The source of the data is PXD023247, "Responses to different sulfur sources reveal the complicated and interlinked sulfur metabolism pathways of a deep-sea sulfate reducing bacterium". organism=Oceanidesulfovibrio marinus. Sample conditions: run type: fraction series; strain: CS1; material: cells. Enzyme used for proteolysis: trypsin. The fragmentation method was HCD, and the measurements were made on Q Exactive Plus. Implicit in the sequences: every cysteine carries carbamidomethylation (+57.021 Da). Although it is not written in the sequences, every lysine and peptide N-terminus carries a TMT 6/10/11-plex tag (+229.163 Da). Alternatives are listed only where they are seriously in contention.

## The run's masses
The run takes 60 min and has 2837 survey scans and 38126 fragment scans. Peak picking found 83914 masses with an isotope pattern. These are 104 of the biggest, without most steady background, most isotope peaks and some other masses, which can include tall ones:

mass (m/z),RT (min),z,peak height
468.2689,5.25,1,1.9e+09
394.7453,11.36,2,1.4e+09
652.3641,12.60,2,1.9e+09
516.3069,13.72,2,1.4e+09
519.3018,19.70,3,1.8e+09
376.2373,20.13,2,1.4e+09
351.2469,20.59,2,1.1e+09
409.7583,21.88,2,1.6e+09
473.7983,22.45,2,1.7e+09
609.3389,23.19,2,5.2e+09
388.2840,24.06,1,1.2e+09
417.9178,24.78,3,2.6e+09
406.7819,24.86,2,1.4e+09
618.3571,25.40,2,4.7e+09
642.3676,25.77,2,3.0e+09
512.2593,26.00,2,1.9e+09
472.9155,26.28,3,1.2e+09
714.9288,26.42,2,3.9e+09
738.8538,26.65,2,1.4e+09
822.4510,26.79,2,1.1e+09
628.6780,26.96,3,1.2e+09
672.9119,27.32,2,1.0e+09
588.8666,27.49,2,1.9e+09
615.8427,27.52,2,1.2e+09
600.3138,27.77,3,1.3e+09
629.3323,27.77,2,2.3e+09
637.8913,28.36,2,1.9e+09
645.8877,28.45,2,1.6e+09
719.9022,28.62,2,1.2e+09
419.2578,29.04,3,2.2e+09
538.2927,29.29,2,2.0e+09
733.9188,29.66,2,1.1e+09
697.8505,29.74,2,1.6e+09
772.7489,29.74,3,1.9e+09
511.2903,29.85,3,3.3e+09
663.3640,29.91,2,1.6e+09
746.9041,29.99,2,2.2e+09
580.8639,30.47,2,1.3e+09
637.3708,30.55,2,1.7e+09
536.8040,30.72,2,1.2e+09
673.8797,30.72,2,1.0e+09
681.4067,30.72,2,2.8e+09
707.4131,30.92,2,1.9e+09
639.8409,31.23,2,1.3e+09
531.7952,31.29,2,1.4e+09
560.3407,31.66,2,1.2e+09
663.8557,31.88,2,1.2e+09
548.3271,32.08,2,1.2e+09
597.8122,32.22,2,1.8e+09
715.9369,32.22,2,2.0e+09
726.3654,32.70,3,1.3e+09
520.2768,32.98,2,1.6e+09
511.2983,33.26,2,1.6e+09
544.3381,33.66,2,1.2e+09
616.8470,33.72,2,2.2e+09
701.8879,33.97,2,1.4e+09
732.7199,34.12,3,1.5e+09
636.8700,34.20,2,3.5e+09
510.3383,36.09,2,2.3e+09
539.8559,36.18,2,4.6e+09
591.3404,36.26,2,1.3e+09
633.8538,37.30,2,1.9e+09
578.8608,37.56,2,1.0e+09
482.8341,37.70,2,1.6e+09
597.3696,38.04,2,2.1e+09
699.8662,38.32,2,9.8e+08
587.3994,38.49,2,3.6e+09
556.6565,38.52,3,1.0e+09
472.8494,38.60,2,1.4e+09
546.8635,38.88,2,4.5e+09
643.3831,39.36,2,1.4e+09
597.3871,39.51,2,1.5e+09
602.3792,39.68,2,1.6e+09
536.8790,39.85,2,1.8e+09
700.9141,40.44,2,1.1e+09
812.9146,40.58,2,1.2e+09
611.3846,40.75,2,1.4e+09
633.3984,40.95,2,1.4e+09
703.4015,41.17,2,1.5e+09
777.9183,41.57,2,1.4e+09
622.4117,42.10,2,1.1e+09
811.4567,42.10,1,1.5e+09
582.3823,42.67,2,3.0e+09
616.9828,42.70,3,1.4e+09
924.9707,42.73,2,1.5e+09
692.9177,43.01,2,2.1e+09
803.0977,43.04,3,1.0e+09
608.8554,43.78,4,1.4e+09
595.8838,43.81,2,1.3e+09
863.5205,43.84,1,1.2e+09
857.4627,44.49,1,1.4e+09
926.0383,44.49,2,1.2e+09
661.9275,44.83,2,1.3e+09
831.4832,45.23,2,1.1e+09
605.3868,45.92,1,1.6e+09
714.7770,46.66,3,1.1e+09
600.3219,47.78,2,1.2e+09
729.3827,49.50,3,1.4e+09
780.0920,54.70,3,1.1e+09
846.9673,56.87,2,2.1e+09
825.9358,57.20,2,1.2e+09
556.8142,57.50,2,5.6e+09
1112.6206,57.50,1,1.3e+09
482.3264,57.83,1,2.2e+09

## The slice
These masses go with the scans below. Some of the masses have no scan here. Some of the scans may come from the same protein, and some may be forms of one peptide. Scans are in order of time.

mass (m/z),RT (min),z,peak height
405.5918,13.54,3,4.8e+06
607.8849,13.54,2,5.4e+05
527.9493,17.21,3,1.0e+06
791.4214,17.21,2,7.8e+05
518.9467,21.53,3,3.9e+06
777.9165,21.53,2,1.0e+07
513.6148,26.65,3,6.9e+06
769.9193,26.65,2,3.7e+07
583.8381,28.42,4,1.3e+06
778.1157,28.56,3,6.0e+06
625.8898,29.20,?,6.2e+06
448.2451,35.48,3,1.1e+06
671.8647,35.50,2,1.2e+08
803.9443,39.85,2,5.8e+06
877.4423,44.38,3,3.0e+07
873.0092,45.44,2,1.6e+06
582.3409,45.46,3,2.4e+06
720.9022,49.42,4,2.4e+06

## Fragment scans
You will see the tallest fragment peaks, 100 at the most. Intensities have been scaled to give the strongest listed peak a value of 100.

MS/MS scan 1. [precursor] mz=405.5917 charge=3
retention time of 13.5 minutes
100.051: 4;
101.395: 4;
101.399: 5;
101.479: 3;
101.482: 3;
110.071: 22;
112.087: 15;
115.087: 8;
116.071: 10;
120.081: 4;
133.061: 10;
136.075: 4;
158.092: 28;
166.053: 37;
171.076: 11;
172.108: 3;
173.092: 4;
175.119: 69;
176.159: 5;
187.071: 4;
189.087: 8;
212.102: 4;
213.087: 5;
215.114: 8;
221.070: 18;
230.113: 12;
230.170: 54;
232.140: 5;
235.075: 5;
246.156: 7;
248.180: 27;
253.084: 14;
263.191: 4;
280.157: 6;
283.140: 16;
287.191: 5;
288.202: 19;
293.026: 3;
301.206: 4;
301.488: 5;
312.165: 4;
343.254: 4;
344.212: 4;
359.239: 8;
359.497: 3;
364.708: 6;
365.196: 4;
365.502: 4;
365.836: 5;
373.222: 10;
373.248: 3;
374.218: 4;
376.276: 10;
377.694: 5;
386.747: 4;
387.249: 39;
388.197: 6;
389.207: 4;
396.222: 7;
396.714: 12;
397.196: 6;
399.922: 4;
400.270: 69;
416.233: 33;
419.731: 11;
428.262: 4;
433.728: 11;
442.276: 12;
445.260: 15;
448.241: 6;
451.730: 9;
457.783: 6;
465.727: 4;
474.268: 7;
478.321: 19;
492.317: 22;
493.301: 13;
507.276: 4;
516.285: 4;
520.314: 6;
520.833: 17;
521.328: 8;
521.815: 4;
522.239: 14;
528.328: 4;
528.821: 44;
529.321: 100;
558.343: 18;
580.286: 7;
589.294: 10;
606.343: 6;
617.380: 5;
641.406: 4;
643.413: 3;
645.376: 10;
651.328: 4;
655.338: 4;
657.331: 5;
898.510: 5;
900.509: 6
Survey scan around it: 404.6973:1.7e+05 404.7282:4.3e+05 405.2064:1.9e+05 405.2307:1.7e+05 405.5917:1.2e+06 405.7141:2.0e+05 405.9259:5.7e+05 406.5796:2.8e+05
First choice: ADKPIGR, probability 95%
Peak annotations: 175.119: y1 | 400.270: y5++ | 230.170: tag ion | 387.249: b3++ | 416.233: b2 | 158.092: y1-NH3 | 492.317: b5++ | 520.833: b6++ | 112.087: R-NH3 immonium | 442.276: y4 | 215.114: y2-NH3 | 457.783: y6++ | 232.140: y2 | 301.206: b1

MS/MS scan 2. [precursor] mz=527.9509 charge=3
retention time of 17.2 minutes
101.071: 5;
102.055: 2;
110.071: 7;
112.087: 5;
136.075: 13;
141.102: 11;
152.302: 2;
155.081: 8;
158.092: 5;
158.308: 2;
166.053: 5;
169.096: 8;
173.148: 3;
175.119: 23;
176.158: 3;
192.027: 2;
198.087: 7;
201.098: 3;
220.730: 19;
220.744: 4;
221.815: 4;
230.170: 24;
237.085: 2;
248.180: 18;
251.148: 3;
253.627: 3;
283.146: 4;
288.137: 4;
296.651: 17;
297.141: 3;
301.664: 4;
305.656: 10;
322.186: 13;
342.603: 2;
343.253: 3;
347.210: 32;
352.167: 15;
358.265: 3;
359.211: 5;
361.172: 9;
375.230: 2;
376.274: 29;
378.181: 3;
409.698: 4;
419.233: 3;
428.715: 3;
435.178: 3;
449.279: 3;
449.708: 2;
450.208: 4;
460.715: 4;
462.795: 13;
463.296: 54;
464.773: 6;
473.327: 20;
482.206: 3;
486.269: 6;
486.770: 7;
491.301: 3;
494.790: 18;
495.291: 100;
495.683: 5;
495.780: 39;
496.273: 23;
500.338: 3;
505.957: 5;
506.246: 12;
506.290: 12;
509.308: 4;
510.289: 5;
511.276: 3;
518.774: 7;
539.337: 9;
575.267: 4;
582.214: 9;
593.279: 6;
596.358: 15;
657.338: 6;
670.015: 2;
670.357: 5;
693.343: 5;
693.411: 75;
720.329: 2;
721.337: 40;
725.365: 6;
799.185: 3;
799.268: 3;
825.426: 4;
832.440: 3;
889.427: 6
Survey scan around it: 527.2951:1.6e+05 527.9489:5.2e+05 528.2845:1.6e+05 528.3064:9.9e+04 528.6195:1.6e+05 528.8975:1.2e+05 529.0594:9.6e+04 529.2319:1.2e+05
First choice: EM[+15.9949]SQPAPGYK, probability 99%
Peak annotations: 693.411: y4 | 721.337: b4 | 347.210: y4++ | 376.274: y1 | 230.170: tag ion | 596.358: y3 | 136.075: Y immonium | 506.246: b2 | 539.337: y2 | 486.770: y7-NH3++ | 657.338: b4-CH4SO | 593.279: b3 | 889.427: b6 | 693.343: a4 | 101.071: Q immonium | 359.211: b1 | 825.426: b6-CH4SO | 575.267: b3-H2O | 358.265: y1-H2O | 102.055: E immonium

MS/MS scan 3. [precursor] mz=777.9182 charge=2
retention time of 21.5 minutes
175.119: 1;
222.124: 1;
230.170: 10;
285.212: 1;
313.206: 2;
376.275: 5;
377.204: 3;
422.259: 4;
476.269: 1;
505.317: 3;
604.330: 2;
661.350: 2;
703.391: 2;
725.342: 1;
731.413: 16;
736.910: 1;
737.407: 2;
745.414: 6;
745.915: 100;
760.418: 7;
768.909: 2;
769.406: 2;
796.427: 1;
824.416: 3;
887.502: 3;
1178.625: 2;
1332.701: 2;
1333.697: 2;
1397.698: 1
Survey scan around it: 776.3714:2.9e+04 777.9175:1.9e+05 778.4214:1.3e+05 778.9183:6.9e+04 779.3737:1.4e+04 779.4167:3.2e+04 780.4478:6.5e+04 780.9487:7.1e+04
First choice: M[+15.9949]YQGVPEEK, probability 99%
Peak annotations: 745.915: precursor-CH4SO++ | 731.413: y4 | 230.170: tag ion | 760.418: b5-CH4SO | 376.275: y1 | 824.416: b5 | 377.204: b1 | 887.502: y6 | 505.317: y2 | 604.330: b3-CH4SO | 1178.625: y8 | 661.350: b4-CH4SO | 769.406: precursor-NH3++ | 768.909: precursor-H2O++ | 725.342: b4 | 476.269: b2-CH4SO

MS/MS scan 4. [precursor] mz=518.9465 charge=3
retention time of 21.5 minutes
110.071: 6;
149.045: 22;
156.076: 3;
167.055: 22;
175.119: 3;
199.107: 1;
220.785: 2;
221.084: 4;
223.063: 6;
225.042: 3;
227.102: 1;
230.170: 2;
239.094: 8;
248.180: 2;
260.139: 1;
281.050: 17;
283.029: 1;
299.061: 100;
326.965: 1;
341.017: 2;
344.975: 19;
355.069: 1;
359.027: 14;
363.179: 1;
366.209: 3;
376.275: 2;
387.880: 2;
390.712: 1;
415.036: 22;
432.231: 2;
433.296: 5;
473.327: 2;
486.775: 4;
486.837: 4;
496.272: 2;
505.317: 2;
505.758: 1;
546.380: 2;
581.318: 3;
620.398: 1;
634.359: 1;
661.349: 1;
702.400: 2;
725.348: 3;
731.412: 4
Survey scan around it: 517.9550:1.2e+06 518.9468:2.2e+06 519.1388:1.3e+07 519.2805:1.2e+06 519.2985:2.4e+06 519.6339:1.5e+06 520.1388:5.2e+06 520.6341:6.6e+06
Same neutral mass as scan 3, at another charge and at about the same time. Recurring here: scan 3's b4, y1, y2 and y4.
First choice: M[+15.9949]YQGVPEEK, probability 90%
Peak annotations: 731.412: y4 | 725.348: b4 | 366.209: y4++ | 376.275: y1 | 230.170: tag ion | 505.317: y2 | 634.359: y3 | 661.349: b4-CH4SO

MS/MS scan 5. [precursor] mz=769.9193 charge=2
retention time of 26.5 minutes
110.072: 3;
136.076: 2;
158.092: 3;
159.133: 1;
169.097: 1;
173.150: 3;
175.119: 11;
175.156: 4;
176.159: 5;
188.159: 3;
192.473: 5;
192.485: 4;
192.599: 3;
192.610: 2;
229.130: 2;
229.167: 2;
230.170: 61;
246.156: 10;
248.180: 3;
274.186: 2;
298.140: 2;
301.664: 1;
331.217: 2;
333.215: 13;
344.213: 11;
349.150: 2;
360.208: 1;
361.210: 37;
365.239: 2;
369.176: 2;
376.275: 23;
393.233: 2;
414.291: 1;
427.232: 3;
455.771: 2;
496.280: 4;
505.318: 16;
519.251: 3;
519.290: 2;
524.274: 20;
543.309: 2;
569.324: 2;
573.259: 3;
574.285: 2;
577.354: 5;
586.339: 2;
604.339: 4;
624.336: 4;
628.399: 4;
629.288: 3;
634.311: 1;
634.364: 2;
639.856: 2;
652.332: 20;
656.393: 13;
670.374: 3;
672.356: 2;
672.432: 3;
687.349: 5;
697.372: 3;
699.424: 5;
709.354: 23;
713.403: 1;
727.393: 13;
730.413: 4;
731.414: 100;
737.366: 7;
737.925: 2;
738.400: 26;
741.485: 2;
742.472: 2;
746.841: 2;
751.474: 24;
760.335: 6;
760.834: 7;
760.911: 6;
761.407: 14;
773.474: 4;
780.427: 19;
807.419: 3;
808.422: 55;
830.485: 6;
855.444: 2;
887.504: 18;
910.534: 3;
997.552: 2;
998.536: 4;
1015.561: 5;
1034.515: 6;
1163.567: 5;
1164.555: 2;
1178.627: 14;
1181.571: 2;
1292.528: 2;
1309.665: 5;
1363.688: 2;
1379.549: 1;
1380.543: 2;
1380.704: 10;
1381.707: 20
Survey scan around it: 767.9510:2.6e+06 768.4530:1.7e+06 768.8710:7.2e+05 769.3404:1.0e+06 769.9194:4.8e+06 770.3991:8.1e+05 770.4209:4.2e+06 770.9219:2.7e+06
Against scan 4, the neutral mass is about 15.99 Da lighter. The peaks in common include that scan's y1, y2, y3 and y4. Moved by the same mass: scan 4's b4 to 709.354.
First choice: MYQGVPEEK, probability 99%
Peak annotations: 731.414: y4 | 230.170: tag ion | 808.422: b5 | 361.210: b1 | 709.354: b4 | 376.275: y1 | 524.274: b2 | 652.332: b3 | 780.427: a5 | 887.504: y6 | 505.318: y2 | 761.407: precursor-NH3++ | 1178.627: y8 | 333.215: a1 | 760.911: precursor-H2O++ | 1034.515: b7 | 830.485: y5 | 1163.567: b8 | 1015.561: y7 | 998.536: y7-NH3 | 624.336: a3 | 496.280: a2 | 634.364: y3 | 136.076: Y immonium | 997.552: y7-H2O | 349.150: YQG internal | 713.403: y4-H2O

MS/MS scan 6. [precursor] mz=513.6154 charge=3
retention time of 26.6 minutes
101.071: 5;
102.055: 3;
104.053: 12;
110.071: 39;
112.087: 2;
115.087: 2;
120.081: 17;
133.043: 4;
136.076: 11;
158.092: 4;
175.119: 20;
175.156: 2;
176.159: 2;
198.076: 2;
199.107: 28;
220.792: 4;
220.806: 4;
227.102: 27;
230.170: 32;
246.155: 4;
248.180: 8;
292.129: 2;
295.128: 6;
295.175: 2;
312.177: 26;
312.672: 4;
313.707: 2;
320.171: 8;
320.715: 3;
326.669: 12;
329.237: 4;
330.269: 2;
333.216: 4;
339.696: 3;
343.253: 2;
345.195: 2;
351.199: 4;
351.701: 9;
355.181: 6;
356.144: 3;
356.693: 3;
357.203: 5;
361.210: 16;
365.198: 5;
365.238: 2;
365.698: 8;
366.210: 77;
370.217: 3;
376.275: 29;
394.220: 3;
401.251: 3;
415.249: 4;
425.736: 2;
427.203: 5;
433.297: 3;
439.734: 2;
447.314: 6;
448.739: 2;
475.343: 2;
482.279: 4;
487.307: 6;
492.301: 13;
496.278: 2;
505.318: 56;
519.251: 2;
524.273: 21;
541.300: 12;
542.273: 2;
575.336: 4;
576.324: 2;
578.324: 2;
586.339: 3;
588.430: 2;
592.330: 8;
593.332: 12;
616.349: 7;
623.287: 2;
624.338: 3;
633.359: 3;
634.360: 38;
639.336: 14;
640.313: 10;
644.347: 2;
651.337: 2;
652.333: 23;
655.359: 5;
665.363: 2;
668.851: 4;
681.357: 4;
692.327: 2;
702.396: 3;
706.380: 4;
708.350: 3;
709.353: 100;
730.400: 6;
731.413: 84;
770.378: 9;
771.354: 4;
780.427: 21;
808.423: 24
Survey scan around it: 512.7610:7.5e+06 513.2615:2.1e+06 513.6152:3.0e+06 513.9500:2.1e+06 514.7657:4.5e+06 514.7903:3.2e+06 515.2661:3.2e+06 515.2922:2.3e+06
Same neutral mass as scan 5, at another charge and at about the same time. Shared peaks include scan 5's b2, b3, b4, b5, y1, y2, y3 and y4.
First choice: MYQGVPEEK, probability 99%
Peak annotations: 709.353: b4 | 731.413: y4 | 366.210: y4++ | 505.318: y2 | 634.360: y3 | 230.170: tag ion | 376.275: y1 | 199.107: PE-CO internal | 227.102: PE internal | 808.423: b5 | 652.333: b3 | 524.273: b2 | 780.427: a5 | 361.210: b1 | 104.053: M immonium | 136.076: Y immonium | 616.349: y3-H2O | 487.307: y2-H2O | 357.203: y4-H2O++ | 101.071: Q immonium | 681.357: a4 | 333.216: a1 | 356.144: PEE internal | 624.338: a3 | 102.055: E immonium | 496.278: a2 | 692.327: b4-NH3 | 292.129: YQ internal
Probable co-eluting peptide: VYM[+15.9949]MMNVDHR/3 at m/z 514.25, with 175.119: y1 | 312.177: y2 | 427.203: y3 | 492.301: b2 | 639.336: b3 | 640.313: y5 | 770.378: b4 | 771.354: y6

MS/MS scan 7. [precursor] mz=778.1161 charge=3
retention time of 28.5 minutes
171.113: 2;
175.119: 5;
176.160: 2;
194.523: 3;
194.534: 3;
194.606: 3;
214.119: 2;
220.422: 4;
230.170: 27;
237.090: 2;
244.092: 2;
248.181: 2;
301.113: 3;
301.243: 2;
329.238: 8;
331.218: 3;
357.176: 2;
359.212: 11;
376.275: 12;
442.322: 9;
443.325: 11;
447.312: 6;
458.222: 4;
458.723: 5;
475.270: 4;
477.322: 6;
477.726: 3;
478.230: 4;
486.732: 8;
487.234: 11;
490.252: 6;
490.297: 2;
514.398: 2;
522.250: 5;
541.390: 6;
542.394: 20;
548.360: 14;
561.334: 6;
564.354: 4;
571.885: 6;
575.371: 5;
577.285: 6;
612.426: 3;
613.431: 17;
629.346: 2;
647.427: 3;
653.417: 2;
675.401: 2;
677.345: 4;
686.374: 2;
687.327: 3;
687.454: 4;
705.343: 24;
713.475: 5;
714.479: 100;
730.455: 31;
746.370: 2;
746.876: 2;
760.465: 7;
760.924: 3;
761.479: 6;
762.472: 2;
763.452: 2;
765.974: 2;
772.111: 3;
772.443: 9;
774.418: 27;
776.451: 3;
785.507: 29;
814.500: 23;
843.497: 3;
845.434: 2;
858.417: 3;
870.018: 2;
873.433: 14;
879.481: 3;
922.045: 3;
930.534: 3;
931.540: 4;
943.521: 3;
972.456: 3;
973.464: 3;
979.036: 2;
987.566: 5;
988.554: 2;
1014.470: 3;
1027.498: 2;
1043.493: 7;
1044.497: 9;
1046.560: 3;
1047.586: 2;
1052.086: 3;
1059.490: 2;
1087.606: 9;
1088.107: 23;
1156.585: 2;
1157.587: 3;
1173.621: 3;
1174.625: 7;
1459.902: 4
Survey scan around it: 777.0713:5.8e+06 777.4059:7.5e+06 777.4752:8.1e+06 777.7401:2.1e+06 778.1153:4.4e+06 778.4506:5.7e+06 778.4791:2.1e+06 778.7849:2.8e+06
First choice: EMSQPAPGYKPIQAK, probability 99%
Peak annotations: 730.455: y9++ | 785.507: y5 | 230.170: tag ion | 774.418: b10++ | 705.343: b4 | 814.500: y11++ | 873.433: b6 | 376.275: y1 | 359.212: b1 | 772.443: precursor-NH3+++ | 490.252: b2 | 447.312: y2 | 577.285: b3 | 571.885: y6++ | 575.371: y3 | 987.566: y14++ | 1459.902: y9 | 677.345: a4 | 879.481: b12++ | 843.497: PAPGYK internal | 922.045: y13++ | 772.111: precursor-H2O+++ | 331.218: a1 | 943.521: b13++ | 687.327: b4-H2O | 845.434: a6 | 653.417: y7++ | 765.974: y10++ | 979.036: b14++ | 1027.498: b8 | 675.401: PGYK internal | 870.018: y12-NH3++

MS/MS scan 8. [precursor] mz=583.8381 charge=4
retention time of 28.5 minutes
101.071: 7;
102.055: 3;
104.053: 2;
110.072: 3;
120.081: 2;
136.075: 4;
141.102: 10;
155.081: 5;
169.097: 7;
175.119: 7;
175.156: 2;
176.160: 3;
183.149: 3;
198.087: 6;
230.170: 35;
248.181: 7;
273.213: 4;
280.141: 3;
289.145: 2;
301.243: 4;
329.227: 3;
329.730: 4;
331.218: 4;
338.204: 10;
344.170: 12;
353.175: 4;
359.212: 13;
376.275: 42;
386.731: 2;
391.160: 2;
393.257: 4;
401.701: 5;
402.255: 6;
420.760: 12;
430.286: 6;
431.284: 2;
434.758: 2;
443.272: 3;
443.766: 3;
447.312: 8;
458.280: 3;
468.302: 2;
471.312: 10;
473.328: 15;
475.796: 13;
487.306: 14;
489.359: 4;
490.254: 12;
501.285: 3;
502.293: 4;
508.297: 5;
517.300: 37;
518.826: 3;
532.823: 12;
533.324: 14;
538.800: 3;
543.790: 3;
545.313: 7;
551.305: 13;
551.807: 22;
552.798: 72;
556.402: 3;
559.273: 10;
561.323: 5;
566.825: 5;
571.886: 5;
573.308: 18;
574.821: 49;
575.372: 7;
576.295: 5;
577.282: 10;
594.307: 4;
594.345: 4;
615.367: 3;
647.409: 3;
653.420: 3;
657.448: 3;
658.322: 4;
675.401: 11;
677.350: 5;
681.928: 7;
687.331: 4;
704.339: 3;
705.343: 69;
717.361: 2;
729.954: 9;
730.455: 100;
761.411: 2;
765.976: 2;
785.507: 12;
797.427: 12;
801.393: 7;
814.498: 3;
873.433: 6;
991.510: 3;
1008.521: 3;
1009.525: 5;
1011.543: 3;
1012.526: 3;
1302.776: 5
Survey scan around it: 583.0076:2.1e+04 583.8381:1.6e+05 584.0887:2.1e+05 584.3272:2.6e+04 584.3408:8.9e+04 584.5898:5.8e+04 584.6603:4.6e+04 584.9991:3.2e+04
Same neutral mass as scan 7, at another charge and at about the same time. Shared peaks include scan 7's y2, y3, y5, y6++, y7++, y9++, y10++ and y11++.
First choice: EMSQPAPGYKPIQAK, probability 99%
Peak annotations: 730.455: y9++ | 705.343: b4 | 376.275: y1 | 230.170: tag ion | 487.306: y9+++ | 359.212: b1 | 785.507: y5 | 490.254: b2 | 675.401: PGYK internal | 577.282: b3 | 559.273: b3-H2O | 447.312: y2 | 681.928: y8++ | 575.372: y3 | 101.071: Q immonium | 430.286: y2-NH3 | 873.433: b6 | 571.886: y6++ | 677.350: a4 | 393.257: y5++ | 687.331: b4-H2O | 136.075: Y immonium | 331.218: a1 | 102.055: E immonium | 814.498: y11++ | 653.420: y7++ | 765.976: y10++ | 104.053: M immonium

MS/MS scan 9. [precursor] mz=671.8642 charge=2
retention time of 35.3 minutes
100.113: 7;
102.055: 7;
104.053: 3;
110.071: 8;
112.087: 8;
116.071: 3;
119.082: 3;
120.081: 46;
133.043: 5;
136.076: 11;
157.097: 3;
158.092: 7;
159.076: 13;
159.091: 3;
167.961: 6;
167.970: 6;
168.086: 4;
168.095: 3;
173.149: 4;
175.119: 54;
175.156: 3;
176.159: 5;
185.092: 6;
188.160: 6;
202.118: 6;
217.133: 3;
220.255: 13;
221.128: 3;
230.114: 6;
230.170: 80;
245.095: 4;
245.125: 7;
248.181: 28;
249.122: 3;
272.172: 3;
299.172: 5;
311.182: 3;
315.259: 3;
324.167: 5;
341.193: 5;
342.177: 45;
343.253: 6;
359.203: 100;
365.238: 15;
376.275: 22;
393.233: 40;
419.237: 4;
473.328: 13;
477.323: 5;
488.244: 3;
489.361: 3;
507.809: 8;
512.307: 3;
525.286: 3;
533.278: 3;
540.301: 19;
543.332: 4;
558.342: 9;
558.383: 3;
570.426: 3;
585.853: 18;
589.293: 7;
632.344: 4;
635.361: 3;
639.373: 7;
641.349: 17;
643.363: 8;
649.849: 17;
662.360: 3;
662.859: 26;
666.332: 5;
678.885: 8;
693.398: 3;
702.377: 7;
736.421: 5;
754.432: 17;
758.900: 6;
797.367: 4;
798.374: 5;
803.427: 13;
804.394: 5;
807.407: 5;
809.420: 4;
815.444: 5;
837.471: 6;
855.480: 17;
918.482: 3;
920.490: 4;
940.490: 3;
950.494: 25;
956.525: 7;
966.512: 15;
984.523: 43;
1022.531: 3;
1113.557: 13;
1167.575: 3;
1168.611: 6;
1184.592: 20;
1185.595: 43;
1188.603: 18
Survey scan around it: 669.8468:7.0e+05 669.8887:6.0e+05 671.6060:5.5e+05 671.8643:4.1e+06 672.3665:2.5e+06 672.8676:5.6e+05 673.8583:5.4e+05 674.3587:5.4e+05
First choice: YFTLTEPSR, probability 99%
Peak annotations: 359.203: y3 | 230.170: tag ion | 175.119: y1 | 120.081: F immonium | 342.177: y3-NH3 | 984.523: b6 | 393.233: b1 | 662.859: precursor-H2O++ | 950.494: y8 | 540.301: b2 | 641.349: b3 | 855.480: b5 | 754.432: b4 | 365.238: a1 | 966.512: b6-H2O | 803.427: y7 | 136.076: Y immonium | 112.087: R-NH3 immonium | 245.125: y2-NH3 | 956.525: a6 | 102.055: E immonium | 589.293: y5 | 158.092: y1-NH3 | 702.377: y6 | 185.092: PS internal | 1168.611: b8 | 837.471: b5-H2O | 736.421: b4-H2O | 341.193: y3-H2O | 488.244: y4 | 512.307: a2 | 157.097: PS-CO internal | 249.122: FT internal | 221.128: FT-CO internal

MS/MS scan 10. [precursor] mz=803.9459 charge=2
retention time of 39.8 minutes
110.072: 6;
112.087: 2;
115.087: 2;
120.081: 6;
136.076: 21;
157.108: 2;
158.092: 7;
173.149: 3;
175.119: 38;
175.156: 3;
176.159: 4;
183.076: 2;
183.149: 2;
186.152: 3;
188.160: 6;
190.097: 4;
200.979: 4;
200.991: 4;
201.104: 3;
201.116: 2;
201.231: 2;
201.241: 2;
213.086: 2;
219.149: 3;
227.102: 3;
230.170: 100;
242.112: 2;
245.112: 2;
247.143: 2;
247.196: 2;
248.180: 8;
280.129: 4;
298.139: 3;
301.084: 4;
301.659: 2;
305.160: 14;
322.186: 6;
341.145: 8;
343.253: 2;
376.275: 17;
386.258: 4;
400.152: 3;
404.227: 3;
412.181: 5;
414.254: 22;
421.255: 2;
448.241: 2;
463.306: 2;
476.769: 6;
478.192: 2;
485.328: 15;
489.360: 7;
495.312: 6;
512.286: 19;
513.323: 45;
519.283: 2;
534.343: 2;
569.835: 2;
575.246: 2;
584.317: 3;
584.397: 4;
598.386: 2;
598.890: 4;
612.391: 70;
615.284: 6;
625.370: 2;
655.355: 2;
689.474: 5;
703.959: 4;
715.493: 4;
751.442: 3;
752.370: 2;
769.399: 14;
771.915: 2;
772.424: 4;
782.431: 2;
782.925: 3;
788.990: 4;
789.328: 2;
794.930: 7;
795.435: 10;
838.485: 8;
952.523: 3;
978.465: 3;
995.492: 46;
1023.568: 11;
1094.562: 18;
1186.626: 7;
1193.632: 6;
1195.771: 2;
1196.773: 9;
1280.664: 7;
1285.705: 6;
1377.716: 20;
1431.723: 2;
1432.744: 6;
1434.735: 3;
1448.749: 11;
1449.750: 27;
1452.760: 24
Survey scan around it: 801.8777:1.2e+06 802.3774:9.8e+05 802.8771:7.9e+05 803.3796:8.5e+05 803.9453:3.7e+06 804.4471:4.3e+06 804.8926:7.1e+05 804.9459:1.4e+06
First choice: PSVVPENAYVFR, probability 99%
Peak annotations: 230.170: tag ion | 612.391: b4 | 995.492: y8 | 513.323: b3 | 175.119: y1 | 414.254: b2 | 136.076: Y immonium | 1094.562: y9 | 485.328: a3 | 305.160: y2-NH3 | 769.399: y6 | 1023.568: b8 | 795.435: precursor-NH3++ | 341.145: PEN internal | 838.485: b6 | 1186.626: b9 | 794.930: precursor-H2O++ | 158.092: y1-NH3 | 1280.664: y11 | 495.312: b3-H2O | 120.081: F immonium | 322.186: y2 | 1193.632: y10 | 1285.705: b10 | 412.181: PENA internal | 584.397: a4 | 386.258: a2 | 404.227: y3-NH3 | 952.523: b7 | 584.317: y4 | 227.102: PE internal | 219.149: VF-CO internal | 978.465: y8-NH3 | 247.143: VF internal | 655.355: y5 | 575.246: PENAY internal | 157.108: y1-H2O | 421.255: y3 | 752.370: y6-NH3 | 478.192: ENAY internal | 112.087: R-NH3 immonium

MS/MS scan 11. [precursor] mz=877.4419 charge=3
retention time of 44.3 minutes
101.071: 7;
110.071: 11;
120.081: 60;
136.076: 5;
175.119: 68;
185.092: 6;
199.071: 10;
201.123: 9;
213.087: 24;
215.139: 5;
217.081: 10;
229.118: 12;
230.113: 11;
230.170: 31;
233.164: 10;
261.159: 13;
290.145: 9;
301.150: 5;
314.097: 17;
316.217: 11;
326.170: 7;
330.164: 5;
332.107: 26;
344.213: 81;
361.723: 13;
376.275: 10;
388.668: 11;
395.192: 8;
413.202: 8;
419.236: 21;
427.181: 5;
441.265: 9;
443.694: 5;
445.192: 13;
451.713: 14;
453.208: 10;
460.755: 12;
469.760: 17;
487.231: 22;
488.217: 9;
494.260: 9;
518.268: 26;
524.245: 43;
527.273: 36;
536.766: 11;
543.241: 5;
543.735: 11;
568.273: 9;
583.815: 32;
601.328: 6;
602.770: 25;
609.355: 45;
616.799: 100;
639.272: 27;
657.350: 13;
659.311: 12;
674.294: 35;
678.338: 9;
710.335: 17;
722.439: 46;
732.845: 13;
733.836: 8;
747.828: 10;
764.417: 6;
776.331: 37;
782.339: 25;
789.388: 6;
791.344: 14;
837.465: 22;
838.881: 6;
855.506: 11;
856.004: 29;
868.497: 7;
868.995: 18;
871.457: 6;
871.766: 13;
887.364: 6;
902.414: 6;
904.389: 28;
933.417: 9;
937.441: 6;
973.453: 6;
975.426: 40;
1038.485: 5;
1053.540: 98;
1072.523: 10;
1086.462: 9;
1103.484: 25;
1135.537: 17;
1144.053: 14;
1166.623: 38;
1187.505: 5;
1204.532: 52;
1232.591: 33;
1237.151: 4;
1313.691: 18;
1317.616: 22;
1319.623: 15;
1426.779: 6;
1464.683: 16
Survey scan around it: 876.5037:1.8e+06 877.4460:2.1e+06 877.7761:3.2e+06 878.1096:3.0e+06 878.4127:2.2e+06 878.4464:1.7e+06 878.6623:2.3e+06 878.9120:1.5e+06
First choice: NPPAIDTDIFLTQAQHDAYDR, probability 99%
Peak annotations: 1053.540: b8 | 344.213: b1 | 175.119: y1 | 120.081: F immonium | 1204.532: y10 | 722.439: b5 | 609.355: b4 | 524.245: y4 | 975.426: y8 | 1166.623: b9 | 776.331: y6 | 230.170: tag ion | 904.389: y7 | 639.272: y5 | 332.107: DTD internal | 1103.484: y9 | 602.770: y10++ | 1317.616: y11 | 837.465: b6 | 1313.691: b10 | 1135.537: y20-NH3++ | 314.097: DTD-H2O internal | 1464.683: y12 | 1144.053: y20++ | 871.766: precursor-NH3+++ | 445.192: IDTD internal | 261.159: IF internal | 732.845: y12++ | 659.311: y11++ | 229.118: ID internal | 230.113: TQ internal | 388.668: y6++ | 110.071: H immonium | 543.735: y9-NH3++ | 316.217: a1 | 233.164: IF-CO internal | 199.071: DT-H2O internal | 453.208: y3 | 217.081: DT internal | 441.265: b2 | 1086.462: y9-NH3 | 290.145: y2 | 488.217: y8++ | 201.123: ID-CO internal | 494.260: PPAID internal | 101.071: Q immonium | 887.364: y7-NH3 | 1426.779: b11 | 789.388: y13++ | 136.076: Y immonium | 215.139: LT internal | 443.694: y7-H2O++ | 301.150: TQA internal | 543.241: y9-H2O++ | 1187.505: y10-NH3 | 1038.485: y18-NH3++ | 330.164: IDT internal
Probable co-eluting peptide: AYHGEDAVCDFSLGNPDLSPPTCVSSTLDR/4 at m/z 878.16, with 601.328: b3 | 678.338: y6 | 902.414: b6 | 937.441: y8 | 973.453: b7 | 1072.523: b8 | 1232.591: y11 | 1319.623: y12

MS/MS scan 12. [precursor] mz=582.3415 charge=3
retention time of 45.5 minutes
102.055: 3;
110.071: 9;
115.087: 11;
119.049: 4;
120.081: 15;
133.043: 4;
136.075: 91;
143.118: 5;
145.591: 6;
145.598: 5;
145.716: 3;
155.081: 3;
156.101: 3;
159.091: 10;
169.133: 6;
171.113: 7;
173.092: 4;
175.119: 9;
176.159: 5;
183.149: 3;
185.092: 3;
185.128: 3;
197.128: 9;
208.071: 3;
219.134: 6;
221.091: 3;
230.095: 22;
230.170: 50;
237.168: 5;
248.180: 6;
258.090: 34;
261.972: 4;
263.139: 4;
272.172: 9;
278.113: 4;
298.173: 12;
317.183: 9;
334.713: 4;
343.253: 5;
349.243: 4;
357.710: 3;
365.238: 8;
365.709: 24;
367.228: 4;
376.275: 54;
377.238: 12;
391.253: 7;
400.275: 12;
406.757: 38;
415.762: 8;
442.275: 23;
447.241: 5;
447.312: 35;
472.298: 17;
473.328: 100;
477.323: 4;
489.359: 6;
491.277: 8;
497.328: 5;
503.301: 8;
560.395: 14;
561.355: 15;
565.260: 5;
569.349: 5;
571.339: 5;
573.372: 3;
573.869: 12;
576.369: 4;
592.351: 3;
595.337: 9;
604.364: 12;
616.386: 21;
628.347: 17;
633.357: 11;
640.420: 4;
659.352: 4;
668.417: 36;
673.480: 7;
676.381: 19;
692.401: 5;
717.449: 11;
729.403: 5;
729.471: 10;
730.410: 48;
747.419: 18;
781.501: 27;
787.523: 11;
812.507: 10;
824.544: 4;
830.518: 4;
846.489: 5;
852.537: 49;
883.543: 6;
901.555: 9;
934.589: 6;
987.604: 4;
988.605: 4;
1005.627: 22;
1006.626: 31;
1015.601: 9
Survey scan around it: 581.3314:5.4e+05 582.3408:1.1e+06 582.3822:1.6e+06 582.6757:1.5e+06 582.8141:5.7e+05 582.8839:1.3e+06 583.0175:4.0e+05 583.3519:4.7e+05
First choice: LEPVLAYPCPK, probability 99%
Peak annotations: 473.328: y2 | 136.075: Y immonium | 376.275: y1 | 230.170: tag ion | 852.537: b6 | 730.410: y4 | 668.417: b4 | 781.501: b5 | 365.709: y4++ | 472.298: b2 | 633.357: y3 | 317.183: y3++ | 1015.601: b7 | 569.349: b3 | 447.241: y5++ | 343.253: b1 | 237.168: y2++ | 824.544: a6 | 988.605: a7 M+1 | 640.420: a4 | 133.043: C(cam) immonium | 987.604: a7 | 102.055: E immonium

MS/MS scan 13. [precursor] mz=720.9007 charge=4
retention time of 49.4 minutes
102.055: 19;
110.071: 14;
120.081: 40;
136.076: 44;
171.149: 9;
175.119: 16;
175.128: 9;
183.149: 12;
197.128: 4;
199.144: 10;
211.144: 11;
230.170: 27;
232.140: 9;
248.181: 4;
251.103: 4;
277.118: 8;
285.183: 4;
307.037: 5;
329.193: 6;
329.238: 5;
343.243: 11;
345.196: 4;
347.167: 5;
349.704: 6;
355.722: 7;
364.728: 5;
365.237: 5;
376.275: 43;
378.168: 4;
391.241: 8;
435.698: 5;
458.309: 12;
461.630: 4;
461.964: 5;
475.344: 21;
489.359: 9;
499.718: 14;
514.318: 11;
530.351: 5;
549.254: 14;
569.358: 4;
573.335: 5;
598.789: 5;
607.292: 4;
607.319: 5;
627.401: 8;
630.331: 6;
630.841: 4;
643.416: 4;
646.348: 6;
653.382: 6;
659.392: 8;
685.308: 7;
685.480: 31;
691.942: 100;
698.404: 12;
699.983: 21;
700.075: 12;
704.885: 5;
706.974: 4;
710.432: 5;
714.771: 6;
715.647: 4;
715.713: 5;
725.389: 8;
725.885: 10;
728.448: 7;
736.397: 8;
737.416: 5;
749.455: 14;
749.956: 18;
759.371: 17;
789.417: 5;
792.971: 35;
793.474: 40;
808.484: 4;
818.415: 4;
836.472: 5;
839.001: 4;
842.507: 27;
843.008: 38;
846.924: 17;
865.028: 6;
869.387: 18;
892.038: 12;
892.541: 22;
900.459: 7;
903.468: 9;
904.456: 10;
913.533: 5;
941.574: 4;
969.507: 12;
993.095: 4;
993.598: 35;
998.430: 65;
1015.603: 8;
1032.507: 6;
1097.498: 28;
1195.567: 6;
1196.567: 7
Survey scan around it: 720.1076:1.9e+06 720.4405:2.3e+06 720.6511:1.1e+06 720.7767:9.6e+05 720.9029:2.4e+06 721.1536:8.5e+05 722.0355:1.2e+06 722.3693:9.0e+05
First choice: DFDDFEVVVSDPNKEPIVK with an M+1 precursor, probability 99%
Peak annotations: 691.942: y8++ | 998.430: b6 | 376.275: y1 | 793.474: y10++ M+1 | 120.081: F immonium | 843.008: y11++ M+1 | 792.971: y10++ | 685.480: y4 | 1097.498: b7 | 230.170: tag ion | 842.507: y11++ | 892.541: y12++ M+1 | 475.344: y2 | 102.055: E immonium | 869.387: b5 | 749.956: y9++ M+1 | 749.455: y9++ | 698.404: PNKE internal | 892.038: y12++ | 343.243: y4++ | 1196.567: b8 | 461.964: y8+++ M+1 | 643.416: y7++ | 941.574: y13++ | 461.630: y8+++ | 569.358: PNK internal | 607.292: b3 | 345.196: b1

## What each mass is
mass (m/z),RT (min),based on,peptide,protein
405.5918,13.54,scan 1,ADKPIGR,AMIN domain-containing protein (A0ABX6NN86)
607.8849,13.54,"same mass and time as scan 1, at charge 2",ADKPIGR,AMIN domain-containing protein (A0ABX6NN86)
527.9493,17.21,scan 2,EM[+15.9949]SQPAPGYK,AMIN domain-containing protein (A0ABX6NN86)
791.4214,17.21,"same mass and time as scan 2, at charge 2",EM[+15.9949]SQPAPGYK,AMIN domain-containing protein (A0ABX6NN86)
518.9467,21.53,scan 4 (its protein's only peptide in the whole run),M[+15.9949]YQGVPEEK,Universal stress protein (A0ABX6NH18) (rests on one peptide)
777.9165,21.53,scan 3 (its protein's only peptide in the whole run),M[+15.9949]YQGVPEEK,Universal stress protein (A0ABX6NH18) (rests on one peptide)
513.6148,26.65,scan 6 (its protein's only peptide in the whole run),MYQGVPEEK,Universal stress protein (A0ABX6NH18) (rests on one peptide)
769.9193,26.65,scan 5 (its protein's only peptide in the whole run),MYQGVPEEK,Universal stress protein (A0ABX6NH18) (rests on one peptide)
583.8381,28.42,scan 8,EMSQPAPGYKPIQAK,AMIN domain-containing protein (A0ABX6NN86)
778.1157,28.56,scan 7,EMSQPAPGYKPIQAK,AMIN domain-containing protein (A0ABX6NN86)
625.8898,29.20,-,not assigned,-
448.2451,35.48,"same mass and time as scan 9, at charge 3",YFTLTEPSR,AMIN domain-containing protein (A0ABX6NN86)
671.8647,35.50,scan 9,YFTLTEPSR,AMIN domain-containing protein (A0ABX6NN86)
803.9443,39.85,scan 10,PSVVPENAYVFR,Uncharacterized protein (A0ABX6NGE2)
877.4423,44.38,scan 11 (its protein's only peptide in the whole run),NPPAIDTDIFLTQAQHDAYDR,Uncharacterized protein (A0A6P1ZPJ1) (rests on one peptide)
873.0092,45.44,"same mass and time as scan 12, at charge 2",LEPVLAYPCPK,Uncharacterized protein (A0ABX6NGE2)
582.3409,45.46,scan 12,LEPVLAYPCPK,Uncharacterized protein (A0ABX6NGE2)
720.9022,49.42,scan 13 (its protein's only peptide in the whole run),DFDDFEVVVSDPNKEPIVK with an M+1 precursor,Uncharacterized protein (A0A6P1ZPJ1) (rests on one peptide)

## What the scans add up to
- Scans 1, 2, 7, 8 and 9: 4 peptides of AMIN domain-containing protein (E8L03_20565, A0ABX6NN86). These scans cover residues 168-182, 208-214 and 217-225 of its 292 residues.
- Scans 10 and 12: 2 peptides of Uncharacterized protein (E8L03_09275, A0ABX6NGE2). These scans cover residues 19-29 and 81-92 of its 250 residues.
- Scans 11 and 13: 2 peptides of Uncharacterized protein (DQK91_00635, A0A6P1ZPJ1). These scans cover residues 168-186 and 714-734 of its 776 residues.